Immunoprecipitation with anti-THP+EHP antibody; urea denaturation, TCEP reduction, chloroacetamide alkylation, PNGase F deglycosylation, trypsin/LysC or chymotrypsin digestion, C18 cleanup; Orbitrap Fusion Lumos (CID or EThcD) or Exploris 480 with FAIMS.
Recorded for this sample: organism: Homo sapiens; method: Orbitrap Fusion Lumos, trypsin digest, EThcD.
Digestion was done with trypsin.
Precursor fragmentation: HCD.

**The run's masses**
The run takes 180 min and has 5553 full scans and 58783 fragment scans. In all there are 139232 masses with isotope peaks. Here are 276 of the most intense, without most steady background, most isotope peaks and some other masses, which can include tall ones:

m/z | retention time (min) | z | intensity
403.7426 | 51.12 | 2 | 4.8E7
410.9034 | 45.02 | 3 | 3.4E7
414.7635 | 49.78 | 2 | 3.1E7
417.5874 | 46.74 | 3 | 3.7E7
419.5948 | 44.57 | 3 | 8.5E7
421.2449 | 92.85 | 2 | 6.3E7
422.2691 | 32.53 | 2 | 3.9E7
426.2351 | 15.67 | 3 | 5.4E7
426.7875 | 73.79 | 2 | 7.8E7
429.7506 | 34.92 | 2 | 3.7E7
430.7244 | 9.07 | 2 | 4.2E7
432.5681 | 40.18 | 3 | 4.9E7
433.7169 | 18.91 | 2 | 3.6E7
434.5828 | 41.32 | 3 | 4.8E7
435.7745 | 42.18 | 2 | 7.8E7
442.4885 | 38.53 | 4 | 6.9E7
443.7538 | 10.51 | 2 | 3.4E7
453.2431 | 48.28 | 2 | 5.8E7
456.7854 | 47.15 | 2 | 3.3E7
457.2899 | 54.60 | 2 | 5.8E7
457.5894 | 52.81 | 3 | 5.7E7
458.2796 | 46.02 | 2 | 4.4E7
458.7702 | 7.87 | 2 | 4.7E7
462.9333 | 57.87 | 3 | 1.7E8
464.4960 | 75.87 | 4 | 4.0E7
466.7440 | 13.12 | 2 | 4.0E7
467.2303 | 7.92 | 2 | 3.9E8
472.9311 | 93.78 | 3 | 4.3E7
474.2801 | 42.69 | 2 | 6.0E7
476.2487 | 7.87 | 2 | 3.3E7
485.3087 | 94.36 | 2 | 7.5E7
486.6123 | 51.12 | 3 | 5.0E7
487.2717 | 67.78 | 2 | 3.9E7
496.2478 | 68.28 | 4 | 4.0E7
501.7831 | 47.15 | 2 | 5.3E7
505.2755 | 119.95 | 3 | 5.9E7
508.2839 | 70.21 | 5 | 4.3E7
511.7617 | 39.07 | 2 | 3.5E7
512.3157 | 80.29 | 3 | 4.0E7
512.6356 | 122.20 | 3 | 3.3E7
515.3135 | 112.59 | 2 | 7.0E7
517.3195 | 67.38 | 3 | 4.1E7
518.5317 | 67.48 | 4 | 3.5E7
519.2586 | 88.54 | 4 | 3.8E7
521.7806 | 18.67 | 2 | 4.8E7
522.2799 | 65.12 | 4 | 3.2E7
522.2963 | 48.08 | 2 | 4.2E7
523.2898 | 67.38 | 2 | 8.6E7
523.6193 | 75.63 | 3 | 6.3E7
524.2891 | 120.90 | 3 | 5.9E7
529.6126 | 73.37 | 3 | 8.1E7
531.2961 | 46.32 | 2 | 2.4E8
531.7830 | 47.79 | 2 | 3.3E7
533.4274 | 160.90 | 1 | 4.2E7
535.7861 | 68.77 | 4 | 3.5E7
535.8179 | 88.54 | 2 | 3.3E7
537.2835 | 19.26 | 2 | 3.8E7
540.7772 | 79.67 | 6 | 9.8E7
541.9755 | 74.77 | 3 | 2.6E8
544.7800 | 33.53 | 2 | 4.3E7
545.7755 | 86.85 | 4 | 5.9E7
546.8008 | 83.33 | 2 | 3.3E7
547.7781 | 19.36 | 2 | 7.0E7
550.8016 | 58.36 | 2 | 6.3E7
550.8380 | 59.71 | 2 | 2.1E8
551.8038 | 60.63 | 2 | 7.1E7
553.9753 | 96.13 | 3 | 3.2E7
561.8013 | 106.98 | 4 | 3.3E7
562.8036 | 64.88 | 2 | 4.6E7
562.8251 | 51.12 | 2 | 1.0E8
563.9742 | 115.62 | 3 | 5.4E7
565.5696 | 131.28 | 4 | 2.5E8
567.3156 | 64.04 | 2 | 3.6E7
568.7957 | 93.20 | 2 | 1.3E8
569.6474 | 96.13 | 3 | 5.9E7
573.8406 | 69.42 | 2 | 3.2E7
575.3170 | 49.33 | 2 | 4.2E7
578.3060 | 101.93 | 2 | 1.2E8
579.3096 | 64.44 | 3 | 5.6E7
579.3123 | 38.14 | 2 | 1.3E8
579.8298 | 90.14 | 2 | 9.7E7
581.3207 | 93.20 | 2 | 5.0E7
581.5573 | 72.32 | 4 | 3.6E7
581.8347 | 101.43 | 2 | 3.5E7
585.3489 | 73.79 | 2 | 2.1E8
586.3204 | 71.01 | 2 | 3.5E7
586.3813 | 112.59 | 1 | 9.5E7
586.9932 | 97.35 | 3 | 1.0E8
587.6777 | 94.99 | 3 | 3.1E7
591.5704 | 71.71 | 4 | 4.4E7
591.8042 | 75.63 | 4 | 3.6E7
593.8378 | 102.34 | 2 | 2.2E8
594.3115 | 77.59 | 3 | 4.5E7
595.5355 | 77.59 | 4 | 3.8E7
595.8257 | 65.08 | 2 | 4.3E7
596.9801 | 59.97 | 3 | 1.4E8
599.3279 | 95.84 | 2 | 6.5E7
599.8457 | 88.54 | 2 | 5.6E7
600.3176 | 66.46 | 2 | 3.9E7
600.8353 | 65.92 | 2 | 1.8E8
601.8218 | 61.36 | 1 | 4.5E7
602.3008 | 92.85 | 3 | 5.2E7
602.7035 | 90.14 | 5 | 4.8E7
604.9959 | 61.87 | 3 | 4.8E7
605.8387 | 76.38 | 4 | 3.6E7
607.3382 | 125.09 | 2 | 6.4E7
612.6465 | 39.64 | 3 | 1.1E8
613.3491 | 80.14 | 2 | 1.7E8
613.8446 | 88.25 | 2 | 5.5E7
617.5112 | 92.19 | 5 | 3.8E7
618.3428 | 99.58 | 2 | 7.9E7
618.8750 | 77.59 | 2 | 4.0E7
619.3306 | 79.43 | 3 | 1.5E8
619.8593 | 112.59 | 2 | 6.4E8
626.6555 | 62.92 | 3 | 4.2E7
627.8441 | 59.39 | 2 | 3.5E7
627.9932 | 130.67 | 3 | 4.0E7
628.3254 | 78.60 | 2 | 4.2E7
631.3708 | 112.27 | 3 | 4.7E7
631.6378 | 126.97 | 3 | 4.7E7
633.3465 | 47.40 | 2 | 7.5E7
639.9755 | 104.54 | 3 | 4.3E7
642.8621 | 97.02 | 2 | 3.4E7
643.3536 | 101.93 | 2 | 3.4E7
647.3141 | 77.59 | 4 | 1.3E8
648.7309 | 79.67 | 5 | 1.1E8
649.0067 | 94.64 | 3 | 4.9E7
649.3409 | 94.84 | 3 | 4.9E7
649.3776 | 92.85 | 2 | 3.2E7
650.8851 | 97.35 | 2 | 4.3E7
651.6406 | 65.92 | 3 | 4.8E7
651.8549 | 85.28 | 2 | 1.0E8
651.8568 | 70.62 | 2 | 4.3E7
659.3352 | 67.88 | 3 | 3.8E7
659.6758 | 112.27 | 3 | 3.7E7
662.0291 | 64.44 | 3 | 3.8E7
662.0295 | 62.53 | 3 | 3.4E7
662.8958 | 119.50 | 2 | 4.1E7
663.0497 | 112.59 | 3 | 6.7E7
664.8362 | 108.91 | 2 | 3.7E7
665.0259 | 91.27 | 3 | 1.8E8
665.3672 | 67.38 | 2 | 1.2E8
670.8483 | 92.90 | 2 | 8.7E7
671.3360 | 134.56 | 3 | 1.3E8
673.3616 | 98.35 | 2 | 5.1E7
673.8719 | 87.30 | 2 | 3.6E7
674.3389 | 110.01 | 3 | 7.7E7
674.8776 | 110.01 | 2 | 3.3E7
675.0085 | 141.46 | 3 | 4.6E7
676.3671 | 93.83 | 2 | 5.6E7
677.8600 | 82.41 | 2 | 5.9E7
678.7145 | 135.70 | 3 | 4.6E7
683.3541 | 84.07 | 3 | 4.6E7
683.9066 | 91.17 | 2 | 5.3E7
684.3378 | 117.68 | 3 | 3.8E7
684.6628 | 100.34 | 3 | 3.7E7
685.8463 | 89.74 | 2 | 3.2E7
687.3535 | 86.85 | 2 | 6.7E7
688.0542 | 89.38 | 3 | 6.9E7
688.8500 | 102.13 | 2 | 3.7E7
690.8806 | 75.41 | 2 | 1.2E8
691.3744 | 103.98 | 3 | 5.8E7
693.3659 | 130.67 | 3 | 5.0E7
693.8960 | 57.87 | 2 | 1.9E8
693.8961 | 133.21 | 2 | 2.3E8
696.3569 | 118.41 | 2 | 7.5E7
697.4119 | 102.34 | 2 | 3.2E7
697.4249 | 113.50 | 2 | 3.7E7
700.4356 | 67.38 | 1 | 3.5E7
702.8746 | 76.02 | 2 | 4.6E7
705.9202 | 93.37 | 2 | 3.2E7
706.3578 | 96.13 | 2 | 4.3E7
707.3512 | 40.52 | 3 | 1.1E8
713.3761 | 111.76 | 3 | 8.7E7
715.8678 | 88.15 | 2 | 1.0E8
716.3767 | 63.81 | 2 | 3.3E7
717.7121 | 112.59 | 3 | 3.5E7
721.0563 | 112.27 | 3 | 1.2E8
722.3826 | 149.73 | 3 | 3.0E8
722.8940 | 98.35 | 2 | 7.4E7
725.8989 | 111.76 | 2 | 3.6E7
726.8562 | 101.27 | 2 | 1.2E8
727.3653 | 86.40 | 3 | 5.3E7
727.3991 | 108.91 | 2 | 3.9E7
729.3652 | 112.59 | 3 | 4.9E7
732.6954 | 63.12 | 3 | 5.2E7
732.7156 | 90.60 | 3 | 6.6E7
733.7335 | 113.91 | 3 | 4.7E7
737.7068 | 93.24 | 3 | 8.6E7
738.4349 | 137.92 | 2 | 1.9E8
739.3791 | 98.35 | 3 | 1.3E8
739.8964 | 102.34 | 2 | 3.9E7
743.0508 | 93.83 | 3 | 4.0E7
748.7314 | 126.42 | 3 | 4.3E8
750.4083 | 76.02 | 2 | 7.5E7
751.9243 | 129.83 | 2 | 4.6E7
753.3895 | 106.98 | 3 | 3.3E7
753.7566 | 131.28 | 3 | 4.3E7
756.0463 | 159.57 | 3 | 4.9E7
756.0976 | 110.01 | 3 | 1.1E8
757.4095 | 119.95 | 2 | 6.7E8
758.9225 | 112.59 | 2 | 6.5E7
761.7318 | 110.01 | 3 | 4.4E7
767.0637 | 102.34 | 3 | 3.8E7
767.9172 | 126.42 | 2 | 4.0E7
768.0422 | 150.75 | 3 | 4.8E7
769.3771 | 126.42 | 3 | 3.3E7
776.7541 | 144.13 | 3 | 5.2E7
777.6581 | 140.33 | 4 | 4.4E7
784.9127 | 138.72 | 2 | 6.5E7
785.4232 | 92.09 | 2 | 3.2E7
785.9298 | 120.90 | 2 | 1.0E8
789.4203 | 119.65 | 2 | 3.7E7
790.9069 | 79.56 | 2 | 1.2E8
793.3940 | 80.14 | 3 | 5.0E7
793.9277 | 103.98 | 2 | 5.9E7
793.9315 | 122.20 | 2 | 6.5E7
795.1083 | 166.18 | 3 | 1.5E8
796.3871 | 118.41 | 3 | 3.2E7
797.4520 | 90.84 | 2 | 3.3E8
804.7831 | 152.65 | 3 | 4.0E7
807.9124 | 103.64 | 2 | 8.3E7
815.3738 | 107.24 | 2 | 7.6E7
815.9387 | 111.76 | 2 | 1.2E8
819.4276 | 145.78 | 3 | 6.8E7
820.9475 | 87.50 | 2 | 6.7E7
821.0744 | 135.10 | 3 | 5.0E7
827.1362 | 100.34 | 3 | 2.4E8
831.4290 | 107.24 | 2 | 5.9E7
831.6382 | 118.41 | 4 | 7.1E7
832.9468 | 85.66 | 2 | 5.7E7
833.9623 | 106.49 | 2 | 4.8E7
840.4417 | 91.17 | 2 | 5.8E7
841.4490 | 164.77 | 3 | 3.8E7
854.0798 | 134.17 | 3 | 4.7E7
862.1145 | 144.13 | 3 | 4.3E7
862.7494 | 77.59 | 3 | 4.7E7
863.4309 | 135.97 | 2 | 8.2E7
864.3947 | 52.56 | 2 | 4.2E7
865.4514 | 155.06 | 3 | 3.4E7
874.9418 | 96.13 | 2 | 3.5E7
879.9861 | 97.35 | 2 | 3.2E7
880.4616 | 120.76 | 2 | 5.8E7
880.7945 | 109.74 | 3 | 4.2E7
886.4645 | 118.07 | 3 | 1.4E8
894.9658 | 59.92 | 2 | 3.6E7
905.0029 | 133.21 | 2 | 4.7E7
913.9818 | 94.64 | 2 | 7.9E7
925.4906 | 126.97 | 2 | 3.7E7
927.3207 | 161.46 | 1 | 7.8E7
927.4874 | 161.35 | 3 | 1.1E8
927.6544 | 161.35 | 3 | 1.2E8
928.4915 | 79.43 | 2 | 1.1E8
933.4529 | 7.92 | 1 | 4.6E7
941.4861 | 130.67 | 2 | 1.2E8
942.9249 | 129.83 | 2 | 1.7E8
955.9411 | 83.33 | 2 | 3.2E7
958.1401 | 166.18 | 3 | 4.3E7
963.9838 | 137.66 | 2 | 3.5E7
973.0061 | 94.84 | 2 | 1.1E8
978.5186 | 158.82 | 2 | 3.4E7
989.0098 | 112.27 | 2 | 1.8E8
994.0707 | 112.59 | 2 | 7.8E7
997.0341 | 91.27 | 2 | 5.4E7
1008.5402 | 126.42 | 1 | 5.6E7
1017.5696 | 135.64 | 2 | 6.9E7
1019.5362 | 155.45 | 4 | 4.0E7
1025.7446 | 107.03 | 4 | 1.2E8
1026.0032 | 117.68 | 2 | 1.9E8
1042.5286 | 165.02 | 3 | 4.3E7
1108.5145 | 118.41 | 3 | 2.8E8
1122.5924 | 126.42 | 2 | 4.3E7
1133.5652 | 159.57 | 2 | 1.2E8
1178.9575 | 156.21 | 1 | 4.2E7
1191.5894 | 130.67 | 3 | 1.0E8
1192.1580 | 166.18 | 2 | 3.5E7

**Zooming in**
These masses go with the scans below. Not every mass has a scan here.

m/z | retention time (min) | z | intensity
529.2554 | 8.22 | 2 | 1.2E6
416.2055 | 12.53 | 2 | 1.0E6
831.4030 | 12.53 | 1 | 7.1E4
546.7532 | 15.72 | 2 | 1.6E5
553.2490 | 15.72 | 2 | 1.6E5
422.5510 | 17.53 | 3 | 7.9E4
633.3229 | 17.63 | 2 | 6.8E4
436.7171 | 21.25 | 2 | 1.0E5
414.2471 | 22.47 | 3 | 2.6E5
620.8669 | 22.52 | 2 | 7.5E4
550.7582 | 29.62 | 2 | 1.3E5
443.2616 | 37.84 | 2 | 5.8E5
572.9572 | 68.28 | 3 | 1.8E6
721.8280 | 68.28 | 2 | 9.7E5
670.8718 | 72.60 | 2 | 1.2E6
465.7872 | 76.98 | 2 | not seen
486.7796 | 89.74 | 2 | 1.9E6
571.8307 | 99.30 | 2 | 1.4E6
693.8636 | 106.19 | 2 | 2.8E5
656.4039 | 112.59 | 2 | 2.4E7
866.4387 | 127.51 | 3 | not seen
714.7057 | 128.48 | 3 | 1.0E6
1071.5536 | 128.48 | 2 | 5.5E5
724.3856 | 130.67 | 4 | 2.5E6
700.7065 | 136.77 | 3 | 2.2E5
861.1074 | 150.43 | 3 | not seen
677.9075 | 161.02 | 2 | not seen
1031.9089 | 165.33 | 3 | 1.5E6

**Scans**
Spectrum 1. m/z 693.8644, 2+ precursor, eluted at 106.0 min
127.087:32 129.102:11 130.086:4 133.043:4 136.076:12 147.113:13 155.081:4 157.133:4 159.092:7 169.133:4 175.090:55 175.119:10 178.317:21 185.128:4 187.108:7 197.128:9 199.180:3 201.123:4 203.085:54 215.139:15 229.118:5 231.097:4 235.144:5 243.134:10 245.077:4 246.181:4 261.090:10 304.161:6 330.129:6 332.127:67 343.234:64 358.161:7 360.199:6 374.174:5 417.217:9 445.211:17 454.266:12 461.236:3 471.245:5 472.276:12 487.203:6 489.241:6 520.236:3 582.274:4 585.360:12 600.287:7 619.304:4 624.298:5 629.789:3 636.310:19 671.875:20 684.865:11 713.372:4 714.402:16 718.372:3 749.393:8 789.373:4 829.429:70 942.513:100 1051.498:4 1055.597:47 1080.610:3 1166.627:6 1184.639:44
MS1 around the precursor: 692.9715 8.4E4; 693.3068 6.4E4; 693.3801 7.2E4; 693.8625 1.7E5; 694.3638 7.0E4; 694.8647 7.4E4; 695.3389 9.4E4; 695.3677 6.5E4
Assignment: AMEIIDELEPVK - 0.99
Fragment matches: 147.113 [y1] | 246.181 [y2] | 343.234 [y3] | 472.276 [y4] | 585.360 [y5] | 714.402 [y6] | 829.429 [y7] | 942.513 [y8] | 1055.597 [y9] | 1184.639 [y10] | 203.085 [b2] | 332.127 [b3] | 445.211 [b4] | 129.102 [y1-H2O] | 130.086 [y1-NH3] | 454.266 [y4-H2O] | 1166.627 [y10-H2O] | 175.090 [a2] | 417.217 [a4] | 169.133 [int. PV-CO] | 197.128 [int. PV] | 201.123 [int. ID-CO] | 215.139 [int. EI-CO] | 229.118 [int. ID] | 243.134 [int. EI] | 245.077 [int. DE] | 261.090 [int. ME] | 358.161 [int. IDE] | 374.174 [int. MEI] | 471.245 [int. EIID] | 487.203 [int. DELE]

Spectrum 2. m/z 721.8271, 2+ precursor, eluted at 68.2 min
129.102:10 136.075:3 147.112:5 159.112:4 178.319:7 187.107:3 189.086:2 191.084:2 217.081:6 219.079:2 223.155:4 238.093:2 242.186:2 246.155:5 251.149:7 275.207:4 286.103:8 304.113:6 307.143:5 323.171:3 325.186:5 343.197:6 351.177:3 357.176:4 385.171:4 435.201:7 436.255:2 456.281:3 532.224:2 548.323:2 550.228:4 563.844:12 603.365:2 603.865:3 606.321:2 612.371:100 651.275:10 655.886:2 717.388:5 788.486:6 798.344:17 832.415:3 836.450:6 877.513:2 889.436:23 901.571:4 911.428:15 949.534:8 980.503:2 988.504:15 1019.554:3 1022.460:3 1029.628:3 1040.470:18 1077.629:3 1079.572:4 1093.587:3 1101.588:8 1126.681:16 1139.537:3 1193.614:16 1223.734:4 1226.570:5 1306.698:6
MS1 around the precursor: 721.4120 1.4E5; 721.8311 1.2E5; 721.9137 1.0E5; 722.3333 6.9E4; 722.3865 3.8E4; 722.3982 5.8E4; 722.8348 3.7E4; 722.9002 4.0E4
Assignment: TDSVELFTDGAC(+57.02)K - 0.99
Fragment matches: 147.112 [y1] | 307.143 [y2] | 435.201 [y4] | 550.228 [y5] | 651.275 [y6] | 798.344 [y7] | 911.428 [y8] | 1040.470 [y9] | 1139.537 [y10] | 1226.570 [y11] | 217.081 [b2] | 304.113 [b3] | 532.224 [b5] | 129.102 [y1-H2O] | 1022.460 [y9-H2O] | 286.103 [b3-H2O] | 385.171 [b4-H2O] | 189.086 [a2]
Looks chimeric with: LTQLVGDTAAIDAR, charge 2, m/z 722.39; its peaks: 246.155 [y2] | 343.197 [b3] | 456.281 [b4] | 612.371 [b6] | 717.388 [y7] | 832.415 [y8] | 889.436 [y9] | 988.504 [y10] | 1101.588 [y11]

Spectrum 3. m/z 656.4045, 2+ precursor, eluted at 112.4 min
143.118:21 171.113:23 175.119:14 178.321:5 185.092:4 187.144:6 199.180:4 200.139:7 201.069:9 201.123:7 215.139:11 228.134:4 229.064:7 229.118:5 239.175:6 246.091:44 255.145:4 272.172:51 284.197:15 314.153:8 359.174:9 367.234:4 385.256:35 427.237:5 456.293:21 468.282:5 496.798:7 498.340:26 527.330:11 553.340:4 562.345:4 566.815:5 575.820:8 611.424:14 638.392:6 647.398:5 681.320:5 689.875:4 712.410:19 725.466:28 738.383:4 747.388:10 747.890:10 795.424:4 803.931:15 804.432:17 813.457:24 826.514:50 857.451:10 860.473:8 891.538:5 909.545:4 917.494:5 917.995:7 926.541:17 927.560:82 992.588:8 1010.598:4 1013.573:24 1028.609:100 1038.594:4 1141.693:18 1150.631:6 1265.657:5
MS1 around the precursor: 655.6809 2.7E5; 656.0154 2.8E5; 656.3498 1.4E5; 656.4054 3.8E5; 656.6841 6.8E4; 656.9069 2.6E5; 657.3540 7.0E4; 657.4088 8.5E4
Assignment: GLLTTTNLLLPR - 0.99
Fragment matches: 175.119 [y1] | 272.172 [y2] | 385.256 [y3] | 498.340 [y4] | 611.424 [y5] | 725.466 [y6] | 826.514 [y7] | 1028.609 [y9] | 1141.693 [y10] | 171.113 [b2] | 284.197 [b3] | 255.145 [y2-NH3] | 1010.598 [y9-H2O] | 562.345 [y10-H2O²⁺] | 367.234 [b4-H2O] | 468.282 [b5-H2O] | 909.545 [b9-H2O] | 143.118 [a2] | 647.398 [prec-H2O²⁺] | 187.144 [int. LT-CO] | 200.139 [int. NL-CO] | 215.139 [int. LT] | 228.134 [int. NL]
Looks chimeric with: MNILDLDHSLTGQAPIAR, charge 3, m/z 655.68; its peaks: 246.091 [b2] | 359.174 [b3] | 456.293 [y4] | 527.330 [y5] | 712.410 [y7] | 813.457 [y8] | 926.541 [y9] | 1013.573 [y10] | 1150.631 [y11] | 1265.657 [y12]

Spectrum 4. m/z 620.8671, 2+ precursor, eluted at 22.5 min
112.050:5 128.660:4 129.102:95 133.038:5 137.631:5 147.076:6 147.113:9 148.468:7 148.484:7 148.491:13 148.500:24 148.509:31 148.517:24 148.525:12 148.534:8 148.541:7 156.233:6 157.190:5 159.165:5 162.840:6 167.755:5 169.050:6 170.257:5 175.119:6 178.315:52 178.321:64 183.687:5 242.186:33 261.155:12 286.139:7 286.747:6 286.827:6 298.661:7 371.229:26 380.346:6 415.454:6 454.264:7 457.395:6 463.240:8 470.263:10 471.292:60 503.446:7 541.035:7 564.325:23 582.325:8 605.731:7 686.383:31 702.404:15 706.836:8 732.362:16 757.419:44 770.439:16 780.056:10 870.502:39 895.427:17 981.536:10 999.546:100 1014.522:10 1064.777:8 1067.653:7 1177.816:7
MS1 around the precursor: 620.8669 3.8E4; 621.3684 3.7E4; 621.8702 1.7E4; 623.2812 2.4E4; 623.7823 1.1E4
Assignment: LKELASQPLNK - 0.99
Fragment matches: 147.113 [y1] | 261.155 [y2] | 471.292 [y4] | 686.383 [y6] | 757.419 [y7] | 870.502 [y8] | 999.546 [y9] | 564.325 [y10²⁺] | 242.186 [b2] | 371.229 [b3] | 770.439 [b7] | 129.102 [y1-H2O] | 454.264 [y4-NH3] | 582.325 [y5-NH3] | 981.536 [y9-H2O]

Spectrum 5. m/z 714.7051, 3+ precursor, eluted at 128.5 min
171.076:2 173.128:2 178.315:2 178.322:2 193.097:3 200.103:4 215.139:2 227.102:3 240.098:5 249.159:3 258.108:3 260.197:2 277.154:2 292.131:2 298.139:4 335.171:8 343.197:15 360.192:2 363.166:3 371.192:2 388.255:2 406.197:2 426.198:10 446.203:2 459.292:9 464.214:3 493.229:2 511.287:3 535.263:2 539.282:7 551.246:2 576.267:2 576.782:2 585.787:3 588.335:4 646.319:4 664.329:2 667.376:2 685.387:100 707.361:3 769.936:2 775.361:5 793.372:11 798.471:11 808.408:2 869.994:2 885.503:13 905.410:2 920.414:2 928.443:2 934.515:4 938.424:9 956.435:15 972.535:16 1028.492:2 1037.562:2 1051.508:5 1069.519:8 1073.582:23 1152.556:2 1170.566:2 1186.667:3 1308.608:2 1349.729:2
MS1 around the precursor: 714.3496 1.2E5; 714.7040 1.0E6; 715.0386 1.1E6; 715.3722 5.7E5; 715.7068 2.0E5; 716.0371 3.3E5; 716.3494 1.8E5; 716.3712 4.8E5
Assignment: AAGYTSIEYITSSLPEAQLK - 0.99
Fragment matches: 260.197 [y2] | 388.255 [y3] | 459.292 [y4] | 588.335 [y5] | 685.387 [y6] | 343.197 [y6²⁺] | 798.471 [y7] | 885.503 [y8] | 972.535 [y9] | 1073.582 [y10] | 1186.667 [y11] | 1349.729 [y12] | 200.103 [b3] | 363.166 [b4] | 464.214 [b5] | 551.246 [b6] | 664.329 [b7] | 793.372 [b8] | 956.435 [b9] | 1069.519 [b10] | 1170.566 [b11] | 667.376 [y6-H2O] | 446.203 [b5-H2O] | 646.319 [b7-H2O] | 775.361 [b8-H2O] | 938.424 [b9-H2O] | 1051.508 [b10-H2O] | 1152.556 [b11-H2O] | 335.171 [a4] | 928.443 [a9] | 215.139 [int. IT] | 227.102 [int. PE] | 249.159 [int. YI-CO] | 277.154 [int. YI] | 292.131 [int. AGY] | 298.139 [int. PEA] | 406.197 [int. IEY] | 426.198 [int. PEAQ] | 493.229 [int. SIEY] | 539.282 [int. PEAQL]

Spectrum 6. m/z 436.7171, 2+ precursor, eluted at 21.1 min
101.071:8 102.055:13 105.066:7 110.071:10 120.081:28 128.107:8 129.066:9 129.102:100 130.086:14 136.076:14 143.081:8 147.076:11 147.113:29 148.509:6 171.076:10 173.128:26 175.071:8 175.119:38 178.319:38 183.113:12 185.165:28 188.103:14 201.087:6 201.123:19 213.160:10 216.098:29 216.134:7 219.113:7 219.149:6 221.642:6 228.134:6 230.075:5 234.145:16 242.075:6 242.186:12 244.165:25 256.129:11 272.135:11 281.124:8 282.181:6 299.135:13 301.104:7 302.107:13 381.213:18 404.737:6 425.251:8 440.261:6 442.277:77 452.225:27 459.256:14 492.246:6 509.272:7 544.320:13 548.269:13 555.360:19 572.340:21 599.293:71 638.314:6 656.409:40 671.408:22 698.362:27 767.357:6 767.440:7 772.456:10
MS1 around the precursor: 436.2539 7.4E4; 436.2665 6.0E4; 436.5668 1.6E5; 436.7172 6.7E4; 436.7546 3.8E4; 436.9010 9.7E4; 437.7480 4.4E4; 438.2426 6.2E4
Assignment: SSVFYNR - 0.98
Fragment matches: 175.119 [y1] | 452.225 [y3] | 599.293 [y4] | 698.362 [y5] | 175.071 [b2] | 272.135 [y2-NH3] | 256.129 [b3-H2O] | 147.076 [a2] | 120.081 [F immonium] | 136.076 [Y immonium]
Looks chimeric with: VLKAEEEQFSK, charge 3, m/z 436.57; its peaks: 147.113 [y1] | 213.160 [b2] | 234.145 [y2] | 381.213 [y3] | 509.272 [y4] | 638.314 [y5] | 767.357 [y6]

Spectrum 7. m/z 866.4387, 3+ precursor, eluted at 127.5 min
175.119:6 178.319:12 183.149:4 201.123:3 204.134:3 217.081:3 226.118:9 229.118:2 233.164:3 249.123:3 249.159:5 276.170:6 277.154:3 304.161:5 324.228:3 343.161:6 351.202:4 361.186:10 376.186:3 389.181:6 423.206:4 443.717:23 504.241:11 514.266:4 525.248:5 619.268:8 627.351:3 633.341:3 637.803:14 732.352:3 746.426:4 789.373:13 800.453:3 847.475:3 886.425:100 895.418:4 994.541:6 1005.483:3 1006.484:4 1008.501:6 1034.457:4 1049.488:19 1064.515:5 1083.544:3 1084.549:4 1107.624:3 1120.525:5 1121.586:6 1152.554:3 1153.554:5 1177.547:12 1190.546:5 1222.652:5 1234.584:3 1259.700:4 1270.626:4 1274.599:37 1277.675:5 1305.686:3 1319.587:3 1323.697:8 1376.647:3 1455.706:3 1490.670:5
Assignment: FKM(+15.99)PILTFIDTPGAYPGIDAEER - 0.99
Fragment matches: 175.119 [y1] | 304.161 [y2] | 504.241 [y4] | 619.268 [y5] | 732.352 [y6] | 789.373 [y7] | 886.425 [y8] | 443.717 [y8²⁺] | 1049.488 [y9] | 525.248 [y9²⁺] | 1120.525 [y10] | 1177.547 [y11] | 1274.599 [y12] | 637.803 [y12²⁺] | 1490.670 [y14] | 276.170 [b2] | 423.206 [b3] | 633.341 [b5] | 746.426 [b6] | 847.475 [b7] | 994.541 [b8] | 1107.624 [b9] | 1222.652 [b10] | 1323.697 [b11] | 1152.554 [y21-H2O²⁺] | 1259.700 [b11-CH4SO] | 1305.686 [b11-H2O] | 201.123 [int. ID-CO] | 217.081 [int. DT] | 226.118 [int. PGA] | 229.118 [int. ID] | 249.123 [int. TF] | 324.228 [int. PIL] | 376.186 [int. FID] | 389.181 [int. PGAY]
Looks chimeric with: LNDLGVIIDVSQMSTK, charge 2, m/z 866.96; its peaks: 343.161 [b3] | 895.418 [y8] | 1008.501 [y9] | 1121.586 [y10] | 1277.675 [y12]

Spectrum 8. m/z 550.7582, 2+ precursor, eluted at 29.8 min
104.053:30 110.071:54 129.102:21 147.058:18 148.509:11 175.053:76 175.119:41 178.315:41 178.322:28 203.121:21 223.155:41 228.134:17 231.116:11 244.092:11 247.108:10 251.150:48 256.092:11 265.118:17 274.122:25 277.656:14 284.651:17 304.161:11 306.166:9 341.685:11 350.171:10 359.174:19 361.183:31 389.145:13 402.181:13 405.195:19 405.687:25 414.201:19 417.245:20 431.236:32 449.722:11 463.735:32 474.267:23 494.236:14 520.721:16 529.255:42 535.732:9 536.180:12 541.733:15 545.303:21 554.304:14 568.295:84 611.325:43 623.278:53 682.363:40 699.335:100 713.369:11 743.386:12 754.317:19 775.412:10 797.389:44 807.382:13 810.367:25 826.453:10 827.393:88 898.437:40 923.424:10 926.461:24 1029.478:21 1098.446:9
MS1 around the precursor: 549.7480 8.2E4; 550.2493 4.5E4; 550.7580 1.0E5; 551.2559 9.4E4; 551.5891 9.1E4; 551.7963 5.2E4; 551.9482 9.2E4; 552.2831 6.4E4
Assignment: (+43.01)-MVQMHANAR - 0.90
Fragment matches: 175.119 [y1] | 431.236 [y4] | 568.295 [y5] | 284.651 [y5²⁺] | 699.335 [y6] | 350.171 [y6²⁺] | 827.393 [y7] | 414.201 [y7²⁺] | 926.461 [y8] | 463.735 [y8²⁺] | 175.053 [b1] | 274.122 [b2] | 402.181 [b3] | 810.367 [y7-NH3] | 405.687 [y7-NH3²⁺] | 147.058 [a1] | 228.134 [int. VQ] | 359.174 [int. VQM] | 104.053 [M immonium] | 110.071 [H immonium]

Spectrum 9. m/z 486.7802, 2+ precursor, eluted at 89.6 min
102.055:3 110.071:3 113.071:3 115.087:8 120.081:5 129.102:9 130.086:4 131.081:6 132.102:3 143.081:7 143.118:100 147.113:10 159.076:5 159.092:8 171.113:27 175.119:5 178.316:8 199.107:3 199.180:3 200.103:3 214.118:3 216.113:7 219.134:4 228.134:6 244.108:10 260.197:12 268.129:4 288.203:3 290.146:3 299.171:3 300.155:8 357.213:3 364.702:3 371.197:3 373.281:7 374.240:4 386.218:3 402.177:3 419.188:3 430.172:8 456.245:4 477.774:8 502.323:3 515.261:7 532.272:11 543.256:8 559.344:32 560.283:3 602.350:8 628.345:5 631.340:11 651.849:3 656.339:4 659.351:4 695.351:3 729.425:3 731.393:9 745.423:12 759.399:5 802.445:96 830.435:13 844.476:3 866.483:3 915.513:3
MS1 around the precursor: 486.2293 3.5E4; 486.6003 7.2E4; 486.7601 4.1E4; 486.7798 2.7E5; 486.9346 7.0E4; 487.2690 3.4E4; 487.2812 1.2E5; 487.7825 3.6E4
Assignment: GIGWGEILK - 0.99
Fragment matches: 147.113 [y1] | 260.197 [y2] | 373.281 [y3] | 502.323 [y4] | 559.344 [y5] | 745.423 [y6] | 802.445 [y7] | 171.113 [b2] | 228.134 [b3] | 129.102 [y1-H2O] | 130.086 [y1-NH3] | 364.702 [y6-NH3²⁺] | 695.351 [b7-H2O] | 143.118 [a2] | 477.774 [prec-H2O²⁺] | 216.113 [int. GW-CO] | 244.108 [int. GW] | 300.155 [int. GEI] | 430.172 [int. GWGE] | 102.055 [E immonium] | 159.092 [W immonium]
Looks chimeric with: GTPTSVALEDLNLK, charge 3, m/z 486.60; its peaks: 159.076 [b2] | 374.240 [y3] | 602.350 [y5] | 731.393 [y6] | 844.476 [y7] | 915.513 [y8]

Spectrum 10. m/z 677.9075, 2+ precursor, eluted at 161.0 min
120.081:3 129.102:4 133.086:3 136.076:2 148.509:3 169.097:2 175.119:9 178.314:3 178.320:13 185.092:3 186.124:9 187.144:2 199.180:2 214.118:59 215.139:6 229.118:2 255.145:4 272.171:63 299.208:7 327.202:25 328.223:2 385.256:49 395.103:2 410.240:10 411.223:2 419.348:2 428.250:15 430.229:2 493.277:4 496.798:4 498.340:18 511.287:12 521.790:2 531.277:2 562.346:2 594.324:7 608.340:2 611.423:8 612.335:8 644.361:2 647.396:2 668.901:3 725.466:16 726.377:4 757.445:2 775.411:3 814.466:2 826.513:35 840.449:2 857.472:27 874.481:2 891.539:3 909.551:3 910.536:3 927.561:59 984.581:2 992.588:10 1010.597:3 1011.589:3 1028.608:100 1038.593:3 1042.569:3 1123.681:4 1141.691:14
Relative to scan 3, this peptide measures about 43.01 Da heavier. The peaks in common include that scan's y2, y3, y4, y5, y6, y7, y9 and y10. Shifted by that mass: that scan's b2 to 214.118, b3 to 327.202.
Assignment: (+43.01)-GLLTTTNLLLPR - 0.85
Fragment matches: 175.119 [y1] | 272.171 [y2] | 385.256 [y3] | 498.340 [y4] | 611.423 [y5] | 725.466 [y6] | 826.513 [y7] | 927.561 [y8] | 1028.608 [y9] | 1141.691 [y10] | 214.118 [b2] | 327.202 [b3] | 428.250 [b4] | 857.472 [b8] | 255.145 [y2-NH3] | 909.551 [y8-H2O] | 910.536 [y8-NH3] | 1010.597 [y9-H2O] | 1011.589 [y9-NH3] | 1123.681 [y10-H2O] | 562.346 [y10-H2O²⁺] | 410.240 [b4-H2O] | 511.287 [b5-H2O] | 612.335 [b6-H2O] | 726.377 [b7-H2O] | 840.449 [b8-NH3] | 186.124 [a2] | 299.208 [a3] | 668.901 [prec-H2O²⁺] | 187.144 [int. LT-CO] | 215.139 [int. LT] | 328.223 [int. LLT] | 430.229 [int. TTNL]

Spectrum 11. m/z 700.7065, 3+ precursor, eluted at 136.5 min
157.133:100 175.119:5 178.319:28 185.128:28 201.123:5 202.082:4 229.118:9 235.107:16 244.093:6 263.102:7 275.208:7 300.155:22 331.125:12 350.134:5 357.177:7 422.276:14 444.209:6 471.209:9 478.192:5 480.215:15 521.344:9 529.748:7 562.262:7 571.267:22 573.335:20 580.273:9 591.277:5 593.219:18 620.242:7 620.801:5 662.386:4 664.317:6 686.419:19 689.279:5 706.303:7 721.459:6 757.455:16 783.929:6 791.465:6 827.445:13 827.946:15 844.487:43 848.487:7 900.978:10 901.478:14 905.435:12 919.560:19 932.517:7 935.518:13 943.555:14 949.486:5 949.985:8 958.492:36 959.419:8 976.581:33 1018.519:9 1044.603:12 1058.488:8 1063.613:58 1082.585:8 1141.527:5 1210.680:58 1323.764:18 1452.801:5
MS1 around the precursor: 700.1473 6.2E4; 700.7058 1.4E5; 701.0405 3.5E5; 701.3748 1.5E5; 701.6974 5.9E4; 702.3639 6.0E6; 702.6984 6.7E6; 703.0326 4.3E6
Assignment: AIDFSNELFSGPTSLVFKK - 0.99
Fragment matches: 275.208 [y2] | 422.276 [y3] | 521.344 [y4] | 721.459 [y6] | 919.560 [y8] | 976.581 [y9] | 1063.613 [y10] | 1210.680 [y11] | 1323.764 [y12] | 662.386 [y12²⁺] | 1452.801 [y13] | 783.929 [y14²⁺] | 827.445 [y15²⁺] | 900.978 [y16²⁺] | 958.492 [y17²⁺] | 185.128 [b2] | 300.155 [b3] | 949.486 [y17-H2O²⁺] | 949.985 [y17-NH3²⁺] | 157.133 [a2] | 201.123 [int. SL] | 202.082 [int. SN] | 229.118 [int. ID] | 235.107 [int. FS] | 244.093 [int. NE] | 263.102 [int. DF] | 331.125 [int. SNE] | 350.134 [int. DFS] | 357.177 [int. NEL] | 444.209 [int. SNEL] | 478.192 [int. FSNE] | 827.946 [y15²⁺+i] | 901.478 [y16²⁺+i]

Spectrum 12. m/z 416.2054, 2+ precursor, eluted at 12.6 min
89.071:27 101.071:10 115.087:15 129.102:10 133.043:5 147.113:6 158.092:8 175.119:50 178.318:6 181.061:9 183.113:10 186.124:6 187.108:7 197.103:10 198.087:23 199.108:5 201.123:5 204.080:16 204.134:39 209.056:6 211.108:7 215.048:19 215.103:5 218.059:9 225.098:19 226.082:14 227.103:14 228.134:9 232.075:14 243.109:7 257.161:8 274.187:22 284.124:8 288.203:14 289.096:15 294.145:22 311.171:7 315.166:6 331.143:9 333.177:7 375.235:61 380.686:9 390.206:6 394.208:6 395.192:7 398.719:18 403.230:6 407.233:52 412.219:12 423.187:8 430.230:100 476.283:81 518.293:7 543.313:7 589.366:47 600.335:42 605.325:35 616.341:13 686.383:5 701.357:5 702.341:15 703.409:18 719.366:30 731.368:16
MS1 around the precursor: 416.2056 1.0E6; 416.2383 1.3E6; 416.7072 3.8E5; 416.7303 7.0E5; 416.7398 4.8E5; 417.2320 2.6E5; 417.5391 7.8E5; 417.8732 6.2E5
Assignment: AC(+57.02)GLPEGK - 0.99
Fragment matches: 147.113 [y1] | 204.134 [y2] | 333.177 [y3] | 430.230 [y4] | 543.313 [y5] | 600.335 [y6] | 380.686 [y7²⁺] | 232.075 [b2] | 289.096 [b3] | 129.102 [y1-H2O] | 186.124 [y2-H2O] | 187.108 [y2-NH3] | 315.166 [y3-H2O] | 412.219 [y4-H2O] | 204.080 [a2] | 284.124 [int. PEG] | 331.143 [int. C(+57.02)GL] | 133.043 [C(cam) immonium]

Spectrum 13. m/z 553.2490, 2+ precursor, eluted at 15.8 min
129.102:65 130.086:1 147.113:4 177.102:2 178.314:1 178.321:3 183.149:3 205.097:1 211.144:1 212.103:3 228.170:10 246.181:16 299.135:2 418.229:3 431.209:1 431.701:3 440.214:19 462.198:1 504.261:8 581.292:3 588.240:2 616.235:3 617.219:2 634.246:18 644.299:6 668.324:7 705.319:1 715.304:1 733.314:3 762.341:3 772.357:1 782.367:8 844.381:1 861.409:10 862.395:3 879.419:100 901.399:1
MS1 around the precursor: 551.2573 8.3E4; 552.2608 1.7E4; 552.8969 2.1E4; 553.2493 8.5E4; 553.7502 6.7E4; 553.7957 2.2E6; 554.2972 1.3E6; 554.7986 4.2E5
Assignment: GFEQPNEER - 0.55
Fragment matches: 644.299 [y5] | 772.357 [y6] | 901.399 [y7] | 205.097 [b2] | 462.198 [b4] | 177.102 [a2]

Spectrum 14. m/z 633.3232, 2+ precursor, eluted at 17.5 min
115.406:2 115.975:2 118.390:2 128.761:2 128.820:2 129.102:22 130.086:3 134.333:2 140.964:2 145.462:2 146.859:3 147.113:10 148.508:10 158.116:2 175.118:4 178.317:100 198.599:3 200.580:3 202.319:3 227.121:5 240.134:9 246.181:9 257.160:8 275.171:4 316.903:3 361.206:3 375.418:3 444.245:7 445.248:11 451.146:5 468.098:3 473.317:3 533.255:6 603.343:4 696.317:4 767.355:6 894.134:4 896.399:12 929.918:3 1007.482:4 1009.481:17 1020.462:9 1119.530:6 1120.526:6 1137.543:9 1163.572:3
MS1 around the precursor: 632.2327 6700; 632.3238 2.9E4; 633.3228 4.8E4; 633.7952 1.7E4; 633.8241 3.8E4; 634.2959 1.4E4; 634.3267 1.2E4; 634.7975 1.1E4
Assignment: KQLEAYGDDVK - 0.99
Fragment matches: 147.113 [y1] | 246.181 [y2] | 361.206 [y3] | 533.255 [y5] | 696.317 [y6] | 767.355 [y7] | 896.399 [y8] | 1009.481 [y9] | 1137.543 [y10] | 257.160 [b2] | 1020.462 [b9] | 1119.530 [b10] | 129.102 [y1-H2O] | 130.086 [y1-NH3] | 240.134 [b2-NH3] | 451.146 [int. YGDD] | 1120.526 [b10+i]

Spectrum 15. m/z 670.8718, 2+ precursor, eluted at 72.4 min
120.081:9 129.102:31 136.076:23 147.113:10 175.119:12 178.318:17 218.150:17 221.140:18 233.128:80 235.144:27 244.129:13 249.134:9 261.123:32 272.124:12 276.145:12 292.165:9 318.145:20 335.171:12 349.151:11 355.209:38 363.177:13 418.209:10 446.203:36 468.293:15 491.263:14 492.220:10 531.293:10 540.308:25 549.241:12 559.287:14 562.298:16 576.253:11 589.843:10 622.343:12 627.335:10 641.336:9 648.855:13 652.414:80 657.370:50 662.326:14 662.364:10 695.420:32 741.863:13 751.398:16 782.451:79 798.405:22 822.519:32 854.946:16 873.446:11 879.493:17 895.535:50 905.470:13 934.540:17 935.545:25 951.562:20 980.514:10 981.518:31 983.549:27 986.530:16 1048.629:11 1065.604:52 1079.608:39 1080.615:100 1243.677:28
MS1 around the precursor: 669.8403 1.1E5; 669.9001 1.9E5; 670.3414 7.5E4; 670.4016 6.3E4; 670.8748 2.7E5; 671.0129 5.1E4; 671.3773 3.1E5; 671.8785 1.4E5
Assignment: PYGQLSGGIIHAK - 0.99
Fragment matches: 147.113 [y1] | 218.150 [y2] | 355.209 [y3] | 468.293 [y4] | 695.420 [y7] | 782.451 [y8] | 895.535 [y9] | 1080.615 [y11] | 1243.677 [y12] | 622.343 [y12²⁺] | 261.123 [b2] | 318.145 [b3] | 446.203 [b4] | 559.287 [b5] | 873.446 [b9] | 986.530 [b10] | 562.298 [b11²⁺] | 129.102 [y1-H2O] | 233.128 [a2] | 418.209 [a4] | 531.293 [a5] | 349.151 [int. YGQ] | 136.076 [Y immonium]

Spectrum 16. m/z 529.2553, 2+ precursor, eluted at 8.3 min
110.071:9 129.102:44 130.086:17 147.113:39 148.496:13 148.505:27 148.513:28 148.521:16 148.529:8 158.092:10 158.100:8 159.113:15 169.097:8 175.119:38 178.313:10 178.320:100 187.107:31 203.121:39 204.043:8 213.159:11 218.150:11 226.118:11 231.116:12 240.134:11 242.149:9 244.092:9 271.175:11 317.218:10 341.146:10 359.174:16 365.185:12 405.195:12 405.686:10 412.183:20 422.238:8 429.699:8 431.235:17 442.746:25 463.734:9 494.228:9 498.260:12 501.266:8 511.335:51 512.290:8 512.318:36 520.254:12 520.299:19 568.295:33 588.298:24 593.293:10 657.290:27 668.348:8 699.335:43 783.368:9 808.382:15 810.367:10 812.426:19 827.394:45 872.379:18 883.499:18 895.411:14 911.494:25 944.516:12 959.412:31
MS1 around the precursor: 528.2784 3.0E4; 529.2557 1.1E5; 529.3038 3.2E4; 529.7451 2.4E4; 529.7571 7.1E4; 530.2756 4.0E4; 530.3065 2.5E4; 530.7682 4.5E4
Compared with scan 8, this peptide measures about 43.01 Da lighter. Shared peaks include that scan's y1, y4, y5, y6, y7 and y8²⁺. Moved by the same mass: scan 8's b2 to 231.116, b3 to 359.174.
Assignment: MVQMHANAR - 0.95
Fragment matches: 175.119 [y1] | 431.235 [y4] | 568.295 [y5] | 699.335 [y6] | 827.394 [y7] | 463.734 [y8²⁺] | 231.116 [b2] | 359.174 [b3] | 158.092 [y1-NH3] | 810.367 [y7-NH3] | 405.686 [y7-NH3²⁺] | 341.146 [b6-NH3²⁺] | 203.121 [a2] | 520.254 [prec-H2O²⁺] | 110.071 [H immonium]

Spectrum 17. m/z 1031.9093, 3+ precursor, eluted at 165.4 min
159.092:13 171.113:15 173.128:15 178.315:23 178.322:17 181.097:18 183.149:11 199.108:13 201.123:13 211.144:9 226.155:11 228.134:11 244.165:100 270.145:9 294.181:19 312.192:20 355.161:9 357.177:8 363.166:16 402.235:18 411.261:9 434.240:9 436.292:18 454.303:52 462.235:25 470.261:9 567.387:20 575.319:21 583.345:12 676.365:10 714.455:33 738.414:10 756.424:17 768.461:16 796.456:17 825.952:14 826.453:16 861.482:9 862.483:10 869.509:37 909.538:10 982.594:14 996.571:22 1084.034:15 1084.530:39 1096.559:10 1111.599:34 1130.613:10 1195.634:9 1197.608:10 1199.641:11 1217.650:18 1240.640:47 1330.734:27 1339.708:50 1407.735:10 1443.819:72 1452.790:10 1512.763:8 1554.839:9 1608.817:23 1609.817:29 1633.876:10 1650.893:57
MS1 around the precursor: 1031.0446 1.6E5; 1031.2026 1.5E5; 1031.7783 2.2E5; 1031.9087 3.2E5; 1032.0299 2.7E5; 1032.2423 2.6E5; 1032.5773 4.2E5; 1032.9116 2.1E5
Assignment: FSQVITGKPTASLLPTIVEDSLNDLPIPK - 0.99
Fragment matches: 244.165 [y2] | 454.303 [y4] | 567.387 [y5] | 796.456 [y7] | 909.538 [y8] | 996.571 [y9] | 1111.599 [y10] | 1240.640 [y11] | 1339.708 [y12] | 1452.790 [y13] | 1650.893 [y15] | 825.952 [y15²⁺] | 363.166 [b3] | 462.235 [b4] | 575.319 [b5] | 676.365 [b6] | 861.482 [b8] | 1130.613 [b11] | 1217.650 [b12] | 1330.734 [b13] | 1443.819 [b14] | 226.155 [y2-H2O] | 436.292 [y4-H2O] | 1633.876 [y15-NH3] | 1199.641 [b12-H2O] | 434.240 [a4] | 171.113 [int. PT-CO] | 173.128 [int. SL-CO] | 181.097 [int. PT-H2O] | 183.149 [int. LP-CO] | 199.108 [int. PT] | 201.123 [int. SL] | 211.144 [int. LP] | 228.134 [int. QV] | 270.145 [int. PTA] | 294.181 [int. LPT-H2O] | 312.192 [int. LPT] | 357.177 [int. PTAS] | 411.261 [int. SLLP] | 470.261 [int. PTASL] | 583.345 [int. PTASLL] | 826.453 [y15²⁺+i]

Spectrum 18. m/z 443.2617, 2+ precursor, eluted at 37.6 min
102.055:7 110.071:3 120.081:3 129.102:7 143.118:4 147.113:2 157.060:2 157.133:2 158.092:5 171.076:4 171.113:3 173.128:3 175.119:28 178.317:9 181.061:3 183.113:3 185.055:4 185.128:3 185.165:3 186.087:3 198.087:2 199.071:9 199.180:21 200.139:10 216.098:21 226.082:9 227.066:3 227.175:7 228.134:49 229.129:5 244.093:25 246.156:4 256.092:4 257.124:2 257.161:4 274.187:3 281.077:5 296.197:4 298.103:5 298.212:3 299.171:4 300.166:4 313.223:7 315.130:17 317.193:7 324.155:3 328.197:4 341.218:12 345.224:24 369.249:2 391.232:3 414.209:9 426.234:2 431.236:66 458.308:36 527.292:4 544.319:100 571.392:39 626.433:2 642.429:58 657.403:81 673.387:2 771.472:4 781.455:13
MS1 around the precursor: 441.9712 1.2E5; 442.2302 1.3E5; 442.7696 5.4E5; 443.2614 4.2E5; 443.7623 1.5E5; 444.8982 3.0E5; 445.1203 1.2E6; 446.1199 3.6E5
Assignment: NEALIAVR - 0.99
Fragment matches: 175.119 [y1] | 274.187 [y2] | 345.224 [y3] | 458.308 [y4] | 571.392 [y5] | 642.429 [y6] | 771.472 [y7] | 244.093 [b2] | 315.130 [b3] | 158.092 [y1-NH3] | 257.161 [y2-NH3] | 328.197 [y3-NH3] | 226.082 [b2-H2O] | 227.066 [b2-NH3] | 298.103 [b3-NH3] | 216.098 [a2] | 298.212 [int. ALI] | 369.249 [int. ALIA] | 102.055 [E immonium]

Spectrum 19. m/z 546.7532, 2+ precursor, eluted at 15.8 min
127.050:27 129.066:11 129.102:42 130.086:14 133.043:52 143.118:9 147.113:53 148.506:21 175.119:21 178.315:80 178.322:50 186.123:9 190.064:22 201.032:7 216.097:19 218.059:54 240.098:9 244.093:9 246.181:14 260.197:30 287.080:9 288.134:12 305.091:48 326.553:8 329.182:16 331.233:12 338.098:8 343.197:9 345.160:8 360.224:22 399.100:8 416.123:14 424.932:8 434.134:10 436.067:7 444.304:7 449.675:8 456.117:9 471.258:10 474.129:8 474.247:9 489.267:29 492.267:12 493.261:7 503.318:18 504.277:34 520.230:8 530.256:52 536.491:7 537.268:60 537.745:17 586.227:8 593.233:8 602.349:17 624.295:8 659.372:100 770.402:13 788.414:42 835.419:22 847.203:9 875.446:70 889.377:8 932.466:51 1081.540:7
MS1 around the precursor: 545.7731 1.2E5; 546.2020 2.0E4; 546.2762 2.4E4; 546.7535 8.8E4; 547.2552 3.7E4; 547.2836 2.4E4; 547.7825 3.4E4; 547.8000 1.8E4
Assignment: C(+57.02)GSEGLENVK - 0.99
Fragment matches: 147.113 [y1] | 246.181 [y2] | 360.224 [y3] | 489.267 [y4] | 602.349 [y5] | 659.372 [y6] | 788.414 [y7] | 875.446 [y8] | 932.466 [y9] | 218.059 [b2] | 305.091 [b3] | 434.134 [b4] | 129.102 [y1-H2O] | 130.086 [y1-NH3] | 343.197 [y3-NH3] | 471.258 [y4-H2O] | 770.402 [y7-H2O] | 287.080 [b3-H2O] | 416.123 [b4-H2O] | 586.227 [b6-H2O] | 133.043 [a1] | 190.064 [a2] | 537.745 [prec-H2O²⁺] | 216.097 [int. EN-CO] | 244.093 [int. EN]

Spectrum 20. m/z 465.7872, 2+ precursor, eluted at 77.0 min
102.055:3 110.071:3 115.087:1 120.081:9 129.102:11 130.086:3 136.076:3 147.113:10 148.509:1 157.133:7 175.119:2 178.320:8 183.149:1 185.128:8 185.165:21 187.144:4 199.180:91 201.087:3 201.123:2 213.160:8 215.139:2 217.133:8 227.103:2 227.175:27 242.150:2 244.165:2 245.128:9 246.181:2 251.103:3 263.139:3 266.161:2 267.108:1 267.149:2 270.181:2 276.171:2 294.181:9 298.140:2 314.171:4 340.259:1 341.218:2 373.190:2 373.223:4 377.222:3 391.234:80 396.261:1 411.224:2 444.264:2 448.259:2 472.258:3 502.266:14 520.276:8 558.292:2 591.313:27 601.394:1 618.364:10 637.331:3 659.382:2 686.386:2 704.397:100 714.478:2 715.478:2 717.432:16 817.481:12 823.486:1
Assignment: LILAEPFK - 0.99
Fragment matches: 147.113 [y1] | 294.181 [y2] | 391.234 [y3] | 520.276 [y4] | 591.313 [y5] | 704.397 [y6] | 817.481 [y7] | 227.175 [b2] | 340.259 [b3] | 129.102 [y1-H2O] | 130.086 [y1-NH3] | 276.171 [y2-H2O] | 373.223 [y3-H2O] | 502.266 [y4-H2O] | 686.386 [y6-H2O] | 199.180 [a2] | 157.133 [int. LA-CO] | 185.128 [int. LA] | 201.087 [int. AE] | 217.133 [int. PF-CO] | 227.103 [int. EP] | 245.128 [int. PF] | 298.140 [int. AEP] | 314.171 [int. LAE] | 411.224 [int. LAEP] | 102.055 [E immonium] | 120.081 [F immonium]

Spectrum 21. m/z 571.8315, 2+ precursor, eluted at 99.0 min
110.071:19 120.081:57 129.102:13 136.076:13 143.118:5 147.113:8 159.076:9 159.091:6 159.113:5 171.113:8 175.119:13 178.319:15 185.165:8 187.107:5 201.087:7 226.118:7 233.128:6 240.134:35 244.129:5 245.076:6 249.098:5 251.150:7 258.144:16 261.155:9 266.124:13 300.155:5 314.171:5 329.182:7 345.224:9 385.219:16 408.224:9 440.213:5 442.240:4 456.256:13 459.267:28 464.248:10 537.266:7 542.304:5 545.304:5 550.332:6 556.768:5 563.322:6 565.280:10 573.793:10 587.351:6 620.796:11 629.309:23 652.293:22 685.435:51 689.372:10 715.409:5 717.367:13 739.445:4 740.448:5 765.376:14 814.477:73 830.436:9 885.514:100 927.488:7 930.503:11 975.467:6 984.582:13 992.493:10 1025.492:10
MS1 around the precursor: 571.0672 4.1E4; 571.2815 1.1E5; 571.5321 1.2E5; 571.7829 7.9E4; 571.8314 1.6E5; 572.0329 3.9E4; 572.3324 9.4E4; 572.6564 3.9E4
Assignment: ASVAELINGLR - 0.99
Fragment matches: 175.119 [y1] | 345.224 [y3] | 459.267 [y4] | 685.435 [y6] | 814.477 [y7] | 885.514 [y8] | 984.582 [y9] | 159.076 [b2] | 258.144 [b3] | 329.182 [b4] | 442.240 [y4-NH3] | 240.134 [b3-H2O] | 440.213 [b5-H2O] | 143.118 [int. VA-CO] | 159.113 [int. SV-CO] | 171.113 [int. VA] | 187.107 [int. SV] | 201.087 [int. AE] | 300.155 [int. VAE] | 314.171 [int. AEL]
Looks chimeric with: RLDANFFQHQPYLDEFNK, charge 4, m/z 571.28; its peaks: 147.113 [y1] | 261.155 [y2] | 385.219 [b3] | 408.224 [y3] | 456.256 [b4] | 537.266 [y4] | 652.293 [y5] | 717.367 [b6] | 765.376 [y6] | 992.493 [b8] | 1025.492 [y8]

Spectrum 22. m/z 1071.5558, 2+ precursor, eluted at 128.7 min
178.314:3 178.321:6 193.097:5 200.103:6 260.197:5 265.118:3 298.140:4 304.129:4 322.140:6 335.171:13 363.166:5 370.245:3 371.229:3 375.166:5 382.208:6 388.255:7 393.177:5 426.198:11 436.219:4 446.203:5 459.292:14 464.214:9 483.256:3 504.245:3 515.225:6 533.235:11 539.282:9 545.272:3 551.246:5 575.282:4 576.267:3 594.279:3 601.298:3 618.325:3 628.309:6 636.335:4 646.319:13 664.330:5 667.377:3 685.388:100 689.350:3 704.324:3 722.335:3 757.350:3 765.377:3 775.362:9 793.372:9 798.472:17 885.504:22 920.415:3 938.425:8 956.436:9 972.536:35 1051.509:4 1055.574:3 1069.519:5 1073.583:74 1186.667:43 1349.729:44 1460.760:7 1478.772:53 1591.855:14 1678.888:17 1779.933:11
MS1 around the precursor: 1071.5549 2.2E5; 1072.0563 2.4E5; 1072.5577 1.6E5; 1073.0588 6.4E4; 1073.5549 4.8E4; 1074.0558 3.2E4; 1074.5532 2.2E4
The same neutral mass as scan 5, at another charge and at about the same time. Recurring here: scan 5's y4, y6, y7, y8, y9, y10, y11 and y12.
Assignment: AAGYTSIEYITSSLPEAQLK - 0.99
Fragment matches: 260.197 [y2] | 388.255 [y3] | 459.292 [y4] | 685.388 [y6] | 798.472 [y7] | 885.504 [y8] | 972.536 [y9] | 1073.583 [y10] | 1186.667 [y11] | 1349.729 [y12] | 1478.772 [y13] | 1591.855 [y14] | 1678.888 [y15] | 1779.933 [y16] | 200.103 [b3] | 363.166 [b4] | 464.214 [b5] | 551.246 [b6] | 664.330 [b7] | 793.372 [b8] | 956.436 [b9] | 1069.519 [b10] | 370.245 [y3-H2O] | 371.229 [y3-NH3] | 667.377 [y6-H2O] | 1055.574 [y10-H2O] | 1460.760 [y13-H2O] | 446.203 [b5-H2O] | 533.235 [b6-H2O] | 646.319 [b7-H2O] | 775.362 [b8-H2O] | 938.425 [b9-H2O] | 1051.509 [b10-H2O] | 335.171 [a4] | 436.219 [a5] | 636.335 [a7] | 765.377 [a8] | 265.118 [int. YT] | 298.140 [int. PEA] | 304.129 [int. GYT-H2O] | 322.140 [int. GYT] | 393.177 [int. AGYT] | 426.198 [int. PEAQ] | 539.282 [int. PEAQL]

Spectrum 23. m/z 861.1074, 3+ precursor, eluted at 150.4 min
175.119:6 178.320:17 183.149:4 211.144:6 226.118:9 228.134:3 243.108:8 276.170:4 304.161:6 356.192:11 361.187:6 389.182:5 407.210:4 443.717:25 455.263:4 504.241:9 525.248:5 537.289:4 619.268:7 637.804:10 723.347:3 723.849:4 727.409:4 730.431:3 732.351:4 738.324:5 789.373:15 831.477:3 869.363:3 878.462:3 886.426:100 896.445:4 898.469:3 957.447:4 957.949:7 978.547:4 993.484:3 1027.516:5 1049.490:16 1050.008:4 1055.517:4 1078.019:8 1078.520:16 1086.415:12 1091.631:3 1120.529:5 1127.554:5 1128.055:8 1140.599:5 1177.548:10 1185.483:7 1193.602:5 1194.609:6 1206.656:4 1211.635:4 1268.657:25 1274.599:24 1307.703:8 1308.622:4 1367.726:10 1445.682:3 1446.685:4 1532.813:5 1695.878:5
Against scan 7, this peptide measures about 15.99 Da lighter. Shared peaks include scan 7's y8, y8²⁺, y9, y9²⁺, y10, y11, y12 and y12²⁺. Shifted by that mass: that scan's b3 to 407.210, b6 to 730.431, b7 to 831.477, b8 to 978.547, b9 to 1091.631.
Assignment: FKMPILTFIDTPGAYPGIDAEER - 0.99
Fragment matches: 175.119 [y1] | 304.161 [y2] | 504.241 [y4] | 619.268 [y5] | 732.351 [y6] | 789.373 [y7] | 886.426 [y8] | 443.717 [y8²⁺] | 1049.490 [y9] | 525.248 [y9²⁺] | 1120.529 [y10] | 1177.548 [y11] | 1274.599 [y12] | 637.804 [y12²⁺] | 276.170 [b2] | 407.210 [b3] | 730.431 [b6] | 831.477 [b7] | 978.547 [b8] | 1091.631 [b9] | 1206.656 [b10] | 1307.703 [b11] | 1532.813 [b14] | 1695.878 [b15] | 183.149 [int. PI-CO] | 211.144 [int. PI] | 226.118 [int. PGA] | 389.182 [int. PGAY]

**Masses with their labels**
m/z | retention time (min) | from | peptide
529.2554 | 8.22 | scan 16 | MVQMHANAR
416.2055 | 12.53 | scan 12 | AC(+57.02)GLPEGK
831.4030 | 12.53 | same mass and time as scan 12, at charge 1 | AC(+57.02)GLPEGK
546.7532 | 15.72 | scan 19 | C(+57.02)GSEGLENVK
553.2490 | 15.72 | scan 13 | GFEQPNEER (uncertain)
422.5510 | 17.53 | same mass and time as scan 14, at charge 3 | KQLEAYGDDVK
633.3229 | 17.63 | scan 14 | KQLEAYGDDVK
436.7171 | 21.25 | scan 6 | SSVFYNR
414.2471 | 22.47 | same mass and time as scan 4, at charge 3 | LKELASQPLNK
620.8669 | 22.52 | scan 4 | LKELASQPLNK
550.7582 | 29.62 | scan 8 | (+43.01)-MVQMHANAR
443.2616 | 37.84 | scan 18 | NEALIAVR
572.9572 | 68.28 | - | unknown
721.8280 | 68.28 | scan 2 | TDSVELFTDGAC(+57.02)K
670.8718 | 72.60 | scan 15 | PYGQLSGGIIHAK
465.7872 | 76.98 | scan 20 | LILAEPFK
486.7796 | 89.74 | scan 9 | GIGWGEILK
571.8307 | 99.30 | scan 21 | ASVAELINGLR
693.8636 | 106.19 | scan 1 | AMEIIDELEPVK
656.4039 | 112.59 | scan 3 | GLLTTTNLLLPR
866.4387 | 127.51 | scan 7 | FKM(+15.99)PILTFIDTPGAYPGIDAEER
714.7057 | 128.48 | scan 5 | AAGYTSIEYITSSLPEAQLK
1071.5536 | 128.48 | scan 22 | AAGYTSIEYITSSLPEAQLK
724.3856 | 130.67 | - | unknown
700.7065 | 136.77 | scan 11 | AIDFSNELFSGPTSLVFKK
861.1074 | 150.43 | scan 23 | FKMPILTFIDTPGAYPGIDAEER
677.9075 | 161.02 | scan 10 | (+43.01)-GLLTTTNLLLPR
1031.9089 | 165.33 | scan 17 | FSQVITGKPTASLLPTIVEDSLNDLPIPK